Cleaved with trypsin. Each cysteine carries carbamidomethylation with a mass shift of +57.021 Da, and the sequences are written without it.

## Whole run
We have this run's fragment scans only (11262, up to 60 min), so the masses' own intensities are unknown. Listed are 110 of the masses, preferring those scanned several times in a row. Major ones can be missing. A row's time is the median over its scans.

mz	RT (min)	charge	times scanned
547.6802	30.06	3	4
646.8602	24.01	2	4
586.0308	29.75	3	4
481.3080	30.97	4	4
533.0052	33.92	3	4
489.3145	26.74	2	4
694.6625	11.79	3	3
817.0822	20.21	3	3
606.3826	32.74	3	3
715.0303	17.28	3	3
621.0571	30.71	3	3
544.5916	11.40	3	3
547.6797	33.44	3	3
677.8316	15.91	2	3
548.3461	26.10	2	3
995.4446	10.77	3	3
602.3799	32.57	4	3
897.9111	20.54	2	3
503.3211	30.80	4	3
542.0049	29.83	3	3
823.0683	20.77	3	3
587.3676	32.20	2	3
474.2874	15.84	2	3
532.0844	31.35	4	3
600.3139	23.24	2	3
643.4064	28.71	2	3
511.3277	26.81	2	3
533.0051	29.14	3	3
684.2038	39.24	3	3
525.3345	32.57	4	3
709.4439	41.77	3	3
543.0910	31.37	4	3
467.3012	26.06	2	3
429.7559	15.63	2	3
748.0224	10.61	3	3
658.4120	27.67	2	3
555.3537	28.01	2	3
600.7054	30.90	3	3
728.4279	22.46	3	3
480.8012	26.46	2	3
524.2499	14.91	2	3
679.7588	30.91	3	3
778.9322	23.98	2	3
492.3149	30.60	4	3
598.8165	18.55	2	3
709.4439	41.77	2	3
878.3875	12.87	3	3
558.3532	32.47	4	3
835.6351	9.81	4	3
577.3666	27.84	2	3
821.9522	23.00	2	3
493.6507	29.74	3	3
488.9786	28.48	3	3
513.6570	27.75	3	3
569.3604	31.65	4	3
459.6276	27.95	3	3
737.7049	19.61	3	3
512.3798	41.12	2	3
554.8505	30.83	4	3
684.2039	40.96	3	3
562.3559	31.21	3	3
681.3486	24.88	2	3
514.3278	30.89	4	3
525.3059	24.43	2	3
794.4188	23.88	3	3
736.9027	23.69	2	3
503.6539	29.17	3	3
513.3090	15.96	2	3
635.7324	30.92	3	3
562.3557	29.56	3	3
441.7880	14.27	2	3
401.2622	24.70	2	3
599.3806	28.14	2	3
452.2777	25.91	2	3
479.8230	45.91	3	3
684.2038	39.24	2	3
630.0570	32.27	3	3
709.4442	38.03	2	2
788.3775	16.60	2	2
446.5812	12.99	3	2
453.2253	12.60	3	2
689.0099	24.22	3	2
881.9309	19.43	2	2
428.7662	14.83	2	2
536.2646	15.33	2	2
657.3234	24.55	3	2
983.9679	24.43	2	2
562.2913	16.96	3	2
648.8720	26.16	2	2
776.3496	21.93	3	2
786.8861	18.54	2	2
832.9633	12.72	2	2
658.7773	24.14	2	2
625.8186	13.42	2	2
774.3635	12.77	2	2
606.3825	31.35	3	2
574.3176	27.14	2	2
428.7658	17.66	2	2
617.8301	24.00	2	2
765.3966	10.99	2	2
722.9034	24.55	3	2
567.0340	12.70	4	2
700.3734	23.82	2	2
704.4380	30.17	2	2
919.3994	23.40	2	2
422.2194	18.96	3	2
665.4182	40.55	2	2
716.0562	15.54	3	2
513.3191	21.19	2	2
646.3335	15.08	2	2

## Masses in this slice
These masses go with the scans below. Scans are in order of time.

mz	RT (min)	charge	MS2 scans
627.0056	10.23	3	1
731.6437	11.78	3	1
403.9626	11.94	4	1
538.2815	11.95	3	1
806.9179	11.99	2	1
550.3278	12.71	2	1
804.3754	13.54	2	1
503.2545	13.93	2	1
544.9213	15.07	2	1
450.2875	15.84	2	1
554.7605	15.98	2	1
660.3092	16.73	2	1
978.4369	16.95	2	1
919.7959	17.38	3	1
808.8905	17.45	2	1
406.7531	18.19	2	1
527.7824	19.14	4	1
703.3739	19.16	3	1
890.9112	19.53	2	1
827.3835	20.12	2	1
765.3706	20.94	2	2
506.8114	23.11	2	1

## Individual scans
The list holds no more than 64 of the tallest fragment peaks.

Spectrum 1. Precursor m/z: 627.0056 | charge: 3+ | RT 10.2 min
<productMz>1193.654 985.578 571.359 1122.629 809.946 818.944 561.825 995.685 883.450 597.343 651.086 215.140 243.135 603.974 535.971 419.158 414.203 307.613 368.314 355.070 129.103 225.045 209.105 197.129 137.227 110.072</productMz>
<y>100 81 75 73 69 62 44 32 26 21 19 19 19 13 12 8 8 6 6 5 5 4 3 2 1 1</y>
Proposed sequence: IEEGGTVAHSQAKPVVTR 0.90
Ions assigned:
110.072: immonium H
197.129: internal PV
209.105: internal AH
215.140: a2
243.135: b2
561.825: y10^2+
571.359: y5
597.343: y11^2+
809.946: y16-H2O^2+
818.944: y16^2+
985.578: y9

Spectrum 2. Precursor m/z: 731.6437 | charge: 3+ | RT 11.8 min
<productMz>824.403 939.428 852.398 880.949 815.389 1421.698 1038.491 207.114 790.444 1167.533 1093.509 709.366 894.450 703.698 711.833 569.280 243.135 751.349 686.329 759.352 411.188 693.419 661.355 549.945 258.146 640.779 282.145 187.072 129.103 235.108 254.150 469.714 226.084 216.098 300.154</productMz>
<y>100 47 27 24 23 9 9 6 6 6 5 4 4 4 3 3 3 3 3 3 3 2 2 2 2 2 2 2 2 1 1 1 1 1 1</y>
Proposed sequence: SFNEGTNEM[+15.9949]EVSGPEHQER 0.90
Ions assigned:
207.114: a2
235.108: b2
569.280: y4
852.398: y7
939.428: y8
1038.491: y9
1167.533: y10

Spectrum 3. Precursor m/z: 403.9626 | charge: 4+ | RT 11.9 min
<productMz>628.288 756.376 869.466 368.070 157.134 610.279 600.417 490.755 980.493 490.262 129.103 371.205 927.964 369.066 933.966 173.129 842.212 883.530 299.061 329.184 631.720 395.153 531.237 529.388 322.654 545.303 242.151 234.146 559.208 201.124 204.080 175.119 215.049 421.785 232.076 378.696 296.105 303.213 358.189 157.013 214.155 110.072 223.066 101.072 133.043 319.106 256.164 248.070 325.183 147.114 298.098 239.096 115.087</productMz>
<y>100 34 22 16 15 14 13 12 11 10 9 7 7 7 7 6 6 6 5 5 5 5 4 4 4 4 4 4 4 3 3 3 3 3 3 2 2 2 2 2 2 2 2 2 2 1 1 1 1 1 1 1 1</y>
Proposed sequence: AIACSLQIKPCHSK 0.99
Ions assigned:
101.072: immonium Q
110.072: immonium H
129.103: y1-H2O
133.043: immonium C(cam)
147.114: y1
157.134: a2
173.129: internal SL-CO
201.124: internal SL
204.080: internal AC-CO
214.155: internal LQ-CO
232.076: internal AC
234.146: y2
242.151: internal LQ
248.070: internal CS
256.164: b3
298.098: internal CH
319.106: internal ACS
329.184: internal SLQ
371.205: y3
378.696: y6^2+
395.153: internal PCH
490.262: y8-H2O^2+
490.755: y8-NH3^2+
531.237: y4
610.279: y5-H2O
628.288: y5
869.466: y7
980.493: y8-NH3

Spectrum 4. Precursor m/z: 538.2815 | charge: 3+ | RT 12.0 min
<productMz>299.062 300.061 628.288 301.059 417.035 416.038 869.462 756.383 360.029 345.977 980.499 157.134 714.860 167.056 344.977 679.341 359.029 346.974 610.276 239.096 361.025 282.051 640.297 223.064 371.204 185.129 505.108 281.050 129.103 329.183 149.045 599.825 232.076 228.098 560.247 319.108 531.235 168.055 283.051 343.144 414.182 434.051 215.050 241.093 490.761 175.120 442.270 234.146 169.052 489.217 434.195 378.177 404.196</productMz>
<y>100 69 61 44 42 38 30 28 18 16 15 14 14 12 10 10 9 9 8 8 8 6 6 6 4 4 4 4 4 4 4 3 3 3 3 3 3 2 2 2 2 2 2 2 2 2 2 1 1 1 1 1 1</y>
Same neutral mass as scan 3, in a different charge state and at about the same time. Recurring here: that scan's y2, y3, y4, y5 and y7.
Proposed sequence: AIACSLQIKPCHSK 0.99
Ions assigned:
129.103: y1-H2O
157.134: a2
185.129: b2
234.146: y2
319.108: internal ACS
329.183: internal SLQ
371.204: y3
442.270: internal SLQI
531.235: y4
610.276: y5-H2O
628.288: y5
679.341: y11^2+
714.860: y12^2+
756.383: y6
869.462: y7
980.499: y8-NH3

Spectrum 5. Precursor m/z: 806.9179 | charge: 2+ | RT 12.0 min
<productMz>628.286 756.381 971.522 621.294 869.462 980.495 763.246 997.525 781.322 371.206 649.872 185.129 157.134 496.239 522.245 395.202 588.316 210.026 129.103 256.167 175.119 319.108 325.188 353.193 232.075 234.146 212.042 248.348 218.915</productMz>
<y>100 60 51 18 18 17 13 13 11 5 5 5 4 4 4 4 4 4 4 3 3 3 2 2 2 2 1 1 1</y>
Same neutral mass as scan 3, at another charge and at about the same time. Recurring here: that scan's b3, y2, y3, y5 and y7.
Proposed sequence: AIACSLQIKPCHSK 0.99
Ions assigned:
129.103: y1-H2O
157.134: a2
185.129: b2
232.075: internal AC
234.146: y2
256.167: b3
319.108: internal ACS
353.193: y3-H2O
371.206: y3
628.286: y5
756.381: y6
869.462: y7
980.495: y8-NH3
997.525: y8

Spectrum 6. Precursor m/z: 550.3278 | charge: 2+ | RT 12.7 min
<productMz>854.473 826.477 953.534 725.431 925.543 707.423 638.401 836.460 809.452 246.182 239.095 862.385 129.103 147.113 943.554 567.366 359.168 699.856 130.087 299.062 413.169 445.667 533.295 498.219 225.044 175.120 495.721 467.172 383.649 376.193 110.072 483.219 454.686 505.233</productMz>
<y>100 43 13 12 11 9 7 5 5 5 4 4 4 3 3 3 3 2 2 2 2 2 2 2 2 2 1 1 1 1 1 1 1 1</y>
Proposed sequence: RPSILASEVK 0.99
Ions assigned:
129.103: y1-H2O
130.087: y1-NH3
147.113: y1
246.182: y2
533.295: y5
567.366: b5
638.401: b6
707.423: b7-H2O
725.431: b7
826.477: a8
836.460: b8-H2O
854.473: b8
925.543: y9-H2O
943.554: y9
953.534: b9

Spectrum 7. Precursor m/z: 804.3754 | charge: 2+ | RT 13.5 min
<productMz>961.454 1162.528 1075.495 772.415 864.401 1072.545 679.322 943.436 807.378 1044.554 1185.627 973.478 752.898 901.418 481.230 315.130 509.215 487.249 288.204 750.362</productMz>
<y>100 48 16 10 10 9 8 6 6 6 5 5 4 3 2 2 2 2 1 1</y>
Proposed sequence: SSASLSNPGGAGLSSCR 0.99
Ions assigned:
315.130: b4-H2O
481.230: y10^2+
509.215: y4
679.322: y6
750.362: y7
807.378: y8
864.401: y9
943.436: y10-H2O
961.454: y10
1075.495: y11
1162.528: y12

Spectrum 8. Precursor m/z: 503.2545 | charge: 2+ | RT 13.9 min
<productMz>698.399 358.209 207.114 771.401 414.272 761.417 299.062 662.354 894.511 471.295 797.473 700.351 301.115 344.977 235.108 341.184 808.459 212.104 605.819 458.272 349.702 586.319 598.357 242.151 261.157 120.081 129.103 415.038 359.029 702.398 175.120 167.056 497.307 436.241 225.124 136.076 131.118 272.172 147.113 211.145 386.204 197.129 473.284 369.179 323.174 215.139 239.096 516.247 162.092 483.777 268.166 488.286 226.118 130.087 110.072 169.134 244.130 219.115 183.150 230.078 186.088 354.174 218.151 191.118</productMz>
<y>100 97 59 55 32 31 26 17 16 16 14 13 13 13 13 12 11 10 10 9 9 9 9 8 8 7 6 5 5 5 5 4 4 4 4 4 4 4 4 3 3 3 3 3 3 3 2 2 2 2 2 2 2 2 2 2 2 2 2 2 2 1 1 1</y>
Proposed sequence: SFANDIPNK 0.99
Ions assigned:
120.081: immonium F
129.103: y1-H2O
130.087: y1-NH3
147.113: y1
183.150: internal IP-CO
186.088: internal AN
191.118: internal FA-CO
207.114: a2
211.145: internal IP
212.104: internal PN
219.115: internal FA
230.078: internal ND
235.108: b2
244.130: y2-NH3
261.157: y2
301.115: internal AND
341.184: y3-NH3
358.209: y3
386.204: y7^2+
471.295: y4
586.319: y5
771.401: y7

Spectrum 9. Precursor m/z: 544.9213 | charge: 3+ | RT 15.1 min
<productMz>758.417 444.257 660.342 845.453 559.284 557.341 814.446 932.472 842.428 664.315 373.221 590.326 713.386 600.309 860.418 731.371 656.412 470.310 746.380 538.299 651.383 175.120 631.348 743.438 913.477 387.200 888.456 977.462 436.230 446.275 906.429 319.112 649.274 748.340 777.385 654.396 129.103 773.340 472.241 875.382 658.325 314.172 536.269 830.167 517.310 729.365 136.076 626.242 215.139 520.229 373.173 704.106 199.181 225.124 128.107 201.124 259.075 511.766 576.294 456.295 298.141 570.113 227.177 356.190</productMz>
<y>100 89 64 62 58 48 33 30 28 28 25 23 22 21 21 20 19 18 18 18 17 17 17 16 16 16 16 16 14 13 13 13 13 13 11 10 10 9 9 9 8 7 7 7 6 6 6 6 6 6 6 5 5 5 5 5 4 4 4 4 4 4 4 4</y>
Proposed sequence: DKEVWDEATDAPTR 0.99
Ions assigned:
175.120: y1
356.190: y3-NH3
373.173: b3
373.221: y3
444.257: y4
472.241: b4
559.284: y5
658.325: b5
660.342: y6
731.371: y7
773.340: b6
860.418: y8

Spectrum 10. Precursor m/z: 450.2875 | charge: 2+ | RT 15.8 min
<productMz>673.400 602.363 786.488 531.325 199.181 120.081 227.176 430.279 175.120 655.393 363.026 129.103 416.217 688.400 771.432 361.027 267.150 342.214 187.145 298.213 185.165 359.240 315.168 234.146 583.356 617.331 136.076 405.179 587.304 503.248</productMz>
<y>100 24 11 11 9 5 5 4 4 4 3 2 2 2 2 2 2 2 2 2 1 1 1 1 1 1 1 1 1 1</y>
Proposed sequence: LLAATAALR 0.99
Ions assigned:
175.120: y1
199.181: a2
227.176: b2
298.213: b3
315.168: internal AATA
342.214: y3-NH3
359.240: y3
430.279: y4
531.325: y5
602.363: y6
655.393: y7-H2O
673.400: y7
786.488: y8

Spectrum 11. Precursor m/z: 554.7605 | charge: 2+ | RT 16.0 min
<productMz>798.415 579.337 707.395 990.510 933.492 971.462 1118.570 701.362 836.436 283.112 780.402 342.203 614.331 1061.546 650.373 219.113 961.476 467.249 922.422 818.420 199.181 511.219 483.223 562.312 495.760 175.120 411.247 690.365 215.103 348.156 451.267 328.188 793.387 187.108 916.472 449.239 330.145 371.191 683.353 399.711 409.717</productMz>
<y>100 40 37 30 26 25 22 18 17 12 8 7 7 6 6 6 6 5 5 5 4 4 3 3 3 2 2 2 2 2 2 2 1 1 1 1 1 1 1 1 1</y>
Proposed sequence: M[+15.9949]YPSYYIR 0.99
Ions assigned:
175.120: y1
283.112: a2
330.145: internal YPS-H2O
348.156: internal YPS
399.711: y6^2+
451.267: y3
511.219: internal YPSY
614.331: y4
683.353: y5-H2O
701.362: y5
780.402: y6-H2O
798.415: y6
961.476: y7
Probable second peptide in the scan: ILDVVGAGPEGAPAHVR/3 at m/z 553.31, with b3 342.203, y3 411.247, y5 579.337, y6 650.373, y7 707.395, y8 836.436, y9 933.492, y10 990.510, y11 1061.546, y12 1118.570

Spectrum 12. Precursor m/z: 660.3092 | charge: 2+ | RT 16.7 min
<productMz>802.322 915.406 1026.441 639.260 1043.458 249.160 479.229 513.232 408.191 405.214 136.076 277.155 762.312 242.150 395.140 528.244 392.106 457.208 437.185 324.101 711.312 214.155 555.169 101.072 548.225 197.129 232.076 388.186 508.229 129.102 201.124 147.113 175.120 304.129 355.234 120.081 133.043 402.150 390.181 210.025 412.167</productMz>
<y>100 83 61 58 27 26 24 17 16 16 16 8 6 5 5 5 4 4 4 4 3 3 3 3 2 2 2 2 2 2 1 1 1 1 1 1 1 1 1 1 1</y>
Proposed sequence: YLQLYCACTK 0.99
Ions assigned:
101.072: immonium Q
129.102: y1-H2O
133.043: immonium C(cam)
136.076: immonium Y
147.113: y1
214.155: internal LQ-CO
232.076: internal CA
242.150: internal LQ
249.160: a2
277.155: b2
324.101: internal YC
355.234: internal LQL
388.186: b3-NH3
390.181: y3-H2O
392.106: internal CAC
395.140: internal YCA
405.214: b3
408.191: y3
437.185: internal LYC
479.229: y4
513.232: y8-H2O^2+
555.169: internal YCAC
639.260: y5
802.322: y6
915.406: y7
1026.441: y8-NH3
1043.458: y8

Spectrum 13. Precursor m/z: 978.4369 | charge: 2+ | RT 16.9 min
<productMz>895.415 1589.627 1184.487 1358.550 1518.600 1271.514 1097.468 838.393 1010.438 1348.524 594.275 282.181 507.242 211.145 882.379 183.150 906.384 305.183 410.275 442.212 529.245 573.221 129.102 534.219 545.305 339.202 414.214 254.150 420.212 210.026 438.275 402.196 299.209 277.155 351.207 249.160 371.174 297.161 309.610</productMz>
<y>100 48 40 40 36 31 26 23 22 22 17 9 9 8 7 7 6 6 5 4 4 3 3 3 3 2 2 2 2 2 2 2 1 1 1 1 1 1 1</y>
Proposed sequence: GVPLACSSSSDGPFSSDTGK 0.99
Ions assigned:
129.102: a2
183.150: internal PL-CO
211.145: internal PL
254.150: b3
282.181: internal PLA
305.183: y3
402.196: y4-H2O
410.275: a5
420.212: y4
438.275: b5
442.212: internal PLAC
507.242: y5
529.245: internal PLACS
534.219: internal PFSSD
594.275: y6
838.393: y8
895.415: y9
1010.438: y10
1097.468: y11
1184.487: y12
1271.514: y13
1358.550: y14
1518.600: y15
1589.627: y16

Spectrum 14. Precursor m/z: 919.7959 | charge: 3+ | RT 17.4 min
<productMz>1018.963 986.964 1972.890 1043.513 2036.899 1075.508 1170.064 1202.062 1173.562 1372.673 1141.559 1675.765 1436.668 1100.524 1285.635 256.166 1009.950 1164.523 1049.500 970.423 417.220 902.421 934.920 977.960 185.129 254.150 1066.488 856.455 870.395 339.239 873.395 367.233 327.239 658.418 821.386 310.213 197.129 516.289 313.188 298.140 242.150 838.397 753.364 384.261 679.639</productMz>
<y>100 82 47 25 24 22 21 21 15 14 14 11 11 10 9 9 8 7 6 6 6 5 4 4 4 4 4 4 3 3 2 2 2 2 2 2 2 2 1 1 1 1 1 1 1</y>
Proposed sequence: LAAVGPVLPAESSESGKDEGSM[+15.9949]LVGGQR 0.99
Ions assigned:
185.129: b2
197.129: internal PV
242.150: internal AAV
254.150: internal VGP
256.166: b3
298.140: internal PAE
310.213: internal PVL
367.233: internal GPVL
417.220: y4
516.289: y5
838.397: y17-CH4SO^2+
870.395: y17^2+
934.920: y18^2+
970.423: y19^2+
986.964: y20-CH4SO^2+
1009.950: y20-H2O^2+
1018.963: y20^2+
1049.500: y10
1066.488: y21-H2O^2+
1075.508: y21^2+
1100.524: y11-CH4SO
1141.559: y23-CH4SO^2+
1164.523: y11
1173.562: y23^2+
1202.062: y24^2+
1372.673: y14-CH4SO
1436.668: y14
2036.899: y20

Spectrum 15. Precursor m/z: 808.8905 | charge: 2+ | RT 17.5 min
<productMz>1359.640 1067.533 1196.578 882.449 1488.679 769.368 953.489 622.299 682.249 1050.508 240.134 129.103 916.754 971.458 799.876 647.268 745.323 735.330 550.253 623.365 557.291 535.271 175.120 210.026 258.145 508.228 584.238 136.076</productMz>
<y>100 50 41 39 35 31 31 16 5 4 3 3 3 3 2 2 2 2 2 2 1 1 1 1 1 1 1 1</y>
Proposed sequence: KEYENALFSCISR 0.99
Ions assigned:
136.076: immonium Y
175.120: y1
240.134: b2-H2O
258.145: b2
535.271: y4
550.253: b4
622.299: y5
647.268: b5-NH3
735.330: b6
769.368: y6
882.449: y7
953.489: y8
1050.508: y9-NH3
1067.533: y9
1196.578: y10
1359.640: y11
1488.679: y12

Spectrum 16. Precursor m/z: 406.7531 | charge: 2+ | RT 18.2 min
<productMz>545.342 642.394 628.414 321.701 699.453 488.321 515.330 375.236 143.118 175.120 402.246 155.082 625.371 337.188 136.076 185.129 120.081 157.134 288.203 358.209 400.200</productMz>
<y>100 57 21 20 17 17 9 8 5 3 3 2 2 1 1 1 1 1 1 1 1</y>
Proposed sequence: GLPGLSLR 0.50 / GLPGISLR 0.50
I/L variants: identical fragment masses.
Ions assigned under the best match:
143.118: a2
155.082: internal PG
175.120: y1
288.203: y2
321.701: y6^2+
358.209: y3-NH3
375.236: y3
488.321: y4
545.342: y5
625.371: y6-NH3
642.394: y6
Probable second peptide in the scan: LALLQVR/2 at m/z 406.77, with b2 185.129, y3 402.246, y4 515.330, y5 628.414, y6 699.453

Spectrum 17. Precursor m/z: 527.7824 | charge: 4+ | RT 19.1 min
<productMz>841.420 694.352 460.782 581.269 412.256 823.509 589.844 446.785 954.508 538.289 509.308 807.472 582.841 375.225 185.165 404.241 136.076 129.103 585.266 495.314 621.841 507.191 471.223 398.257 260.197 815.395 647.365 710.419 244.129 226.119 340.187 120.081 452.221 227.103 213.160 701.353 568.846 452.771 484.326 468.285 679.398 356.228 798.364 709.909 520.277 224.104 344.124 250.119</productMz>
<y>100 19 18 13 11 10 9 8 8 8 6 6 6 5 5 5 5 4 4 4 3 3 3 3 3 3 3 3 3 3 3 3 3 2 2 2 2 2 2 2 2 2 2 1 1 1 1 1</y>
Proposed sequence: KNLKPEIPPFENYYDKL 0.99
Ions assigned:
120.081: immonium F
136.076: immonium Y
226.119: b2-NH3
260.197: y2
340.187: internal PEI
356.228: b3
375.225: y3
412.256: b7^2+
460.782: b8^2+
468.285: internal LKPE
471.223: internal PPFE
484.326: b4
509.308: b9^2+
520.277: y4-H2O
538.289: y4
582.841: b10^2+
585.266: internal PPFEN
647.365: b11^2+
701.353: y5
710.419: b6
798.364: y6-NH3
815.395: y6
823.509: b7
Probable second peptide in the scan: VIFLENYR/2 at m/z 527.29, with b2 213.160, y4 581.269, y5 694.352, y6 841.420, y7 954.508

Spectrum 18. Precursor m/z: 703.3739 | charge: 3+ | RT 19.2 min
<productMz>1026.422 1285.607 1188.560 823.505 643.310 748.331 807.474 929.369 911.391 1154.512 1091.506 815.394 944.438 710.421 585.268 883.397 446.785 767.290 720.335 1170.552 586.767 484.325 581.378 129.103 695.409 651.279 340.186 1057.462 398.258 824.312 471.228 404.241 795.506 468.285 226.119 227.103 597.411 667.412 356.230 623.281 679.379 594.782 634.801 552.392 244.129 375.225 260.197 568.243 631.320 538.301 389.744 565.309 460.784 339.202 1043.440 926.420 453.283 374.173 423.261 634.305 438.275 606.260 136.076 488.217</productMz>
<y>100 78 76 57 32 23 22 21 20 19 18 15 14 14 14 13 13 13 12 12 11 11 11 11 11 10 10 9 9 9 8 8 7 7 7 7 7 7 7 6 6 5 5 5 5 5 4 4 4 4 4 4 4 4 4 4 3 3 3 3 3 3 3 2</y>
The same neutral mass as scan 17, at another charge and at about the same time. Recurring here: that scan's b3, b4, b6, b7, b8^2+, y2, y3 and y6.
Proposed sequence: KNLKPEIPPFENYYDKL 0.99
Ions assigned:
136.076: immonium Y
226.119: b2-NH3
227.103: internal PE
244.129: internal DK
260.197: y2
339.202: b3-NH3
340.186: internal PEI
356.230: b3
374.173: internal PFE
375.225: y3
453.283: internal NLKP
460.784: b8^2+
468.285: internal LKPE
471.228: internal PPFE
484.325: b4
488.217: internal PFEN
581.378: b5
585.268: internal PPFEN
594.782: y9^2+
634.305: y10-H2O^2+
634.801: y10-NH3^2+
643.310: y10^2+
651.279: internal PFENY
710.421: b6
748.331: internal PPFENY
795.506: a7
815.394: y6
823.505: b7
926.420: y7-H2O
944.438: y7
1091.506: y8
1170.552: y9-H2O
1188.560: y9
1285.607: y10

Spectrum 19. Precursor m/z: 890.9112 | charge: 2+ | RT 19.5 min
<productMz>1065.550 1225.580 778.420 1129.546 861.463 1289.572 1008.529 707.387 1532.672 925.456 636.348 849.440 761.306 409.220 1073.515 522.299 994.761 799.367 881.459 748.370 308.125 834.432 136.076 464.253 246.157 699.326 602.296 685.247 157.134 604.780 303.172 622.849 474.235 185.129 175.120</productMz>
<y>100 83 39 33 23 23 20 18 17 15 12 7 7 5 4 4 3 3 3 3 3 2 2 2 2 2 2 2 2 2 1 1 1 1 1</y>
Proposed sequence: ALSGYCGFM[+15.9949]AANLYAR 0.99
Ions assigned:
136.076: immonium Y
157.134: a2
175.120: y1
185.129: b2
246.157: y2
308.125: internal SGY
409.220: y3
474.235: b5-H2O
522.299: y4
636.348: y5
707.387: y6
778.420: y7
861.463: y8-CH4SO
925.456: y8
1008.529: y9-CH4SO
1065.550: y10-CH4SO
1129.546: y10
1225.580: y11-CH4SO
1289.572: y11

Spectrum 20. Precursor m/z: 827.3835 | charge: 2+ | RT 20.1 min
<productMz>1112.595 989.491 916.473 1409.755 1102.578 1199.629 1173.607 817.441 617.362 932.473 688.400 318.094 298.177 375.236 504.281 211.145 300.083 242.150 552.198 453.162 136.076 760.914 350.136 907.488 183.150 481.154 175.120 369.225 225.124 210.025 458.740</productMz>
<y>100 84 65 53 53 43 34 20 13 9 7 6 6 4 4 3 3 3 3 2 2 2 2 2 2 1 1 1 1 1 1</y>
Proposed sequence: DSDYALGDEALETVR 0.99
Ions assigned:
136.076: immonium Y
175.120: y1
242.150: internal ALG
300.083: b3-H2O
318.094: b3
350.136: internal DYA
375.236: y3
453.162: a4
481.154: b4
504.281: y4
552.198: b5
617.362: y5
688.400: y6
817.441: y7
932.473: y8
989.491: y9
1102.578: y10
1173.607: y11

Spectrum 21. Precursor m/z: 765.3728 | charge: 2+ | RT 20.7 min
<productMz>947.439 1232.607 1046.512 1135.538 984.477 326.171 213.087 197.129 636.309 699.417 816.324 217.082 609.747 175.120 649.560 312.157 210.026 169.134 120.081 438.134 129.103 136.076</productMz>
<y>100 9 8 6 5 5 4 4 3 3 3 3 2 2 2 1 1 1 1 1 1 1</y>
Proposed sequence: none found

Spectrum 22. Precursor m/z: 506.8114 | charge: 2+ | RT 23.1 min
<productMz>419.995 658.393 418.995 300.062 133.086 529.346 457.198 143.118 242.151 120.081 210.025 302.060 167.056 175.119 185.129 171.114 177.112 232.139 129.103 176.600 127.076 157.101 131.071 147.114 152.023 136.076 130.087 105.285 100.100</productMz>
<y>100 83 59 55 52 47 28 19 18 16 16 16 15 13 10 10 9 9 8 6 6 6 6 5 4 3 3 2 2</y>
Proposed sequence: AAVLEIQLR 0.40 / GLALEALLGR 0.20
More than one peptide fits the precursor and some of the fragments.
Ions assigned under the best match:
175.119: y1
242.151: b3
529.346: y4
658.393: y5

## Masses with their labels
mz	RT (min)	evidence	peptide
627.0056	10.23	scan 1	IEEGGTVAHSQAKPVVTR
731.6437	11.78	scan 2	SFNEGTNEM[+15.9949]EVSGPEHQER
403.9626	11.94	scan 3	AIACSLQIKPCHSK
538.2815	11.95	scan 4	AIACSLQIKPCHSK
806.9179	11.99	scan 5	AIACSLQIKPCHSK
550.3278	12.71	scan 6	RPSILASEVK
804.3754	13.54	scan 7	SSASLSNPGGAGLSSCR
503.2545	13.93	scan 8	SFANDIPNK
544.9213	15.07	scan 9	DKEVWDEATDAPTR
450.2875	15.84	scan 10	LLAATAALR
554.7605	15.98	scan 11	M[+15.9949]YPSYYIR
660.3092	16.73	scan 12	YLQLYCACTK
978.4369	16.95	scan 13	GVPLACSSSSDGPFSSDTGK
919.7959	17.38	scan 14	LAAVGPVLPAESSESGKDEGSM[+15.9949]LVGGQR
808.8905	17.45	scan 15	KEYENALFSCISR
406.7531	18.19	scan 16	GLPGLSLR (I or L uncertain)
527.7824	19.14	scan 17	KNLKPEIPPFENYYDKL
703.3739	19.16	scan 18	KNLKPEIPPFENYYDKL
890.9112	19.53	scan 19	ALSGYCGFM[+15.9949]AANLYAR
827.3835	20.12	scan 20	DSDYALGDEALETVR
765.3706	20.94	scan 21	unassigned
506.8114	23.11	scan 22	AAVLEIQLR (only a guess)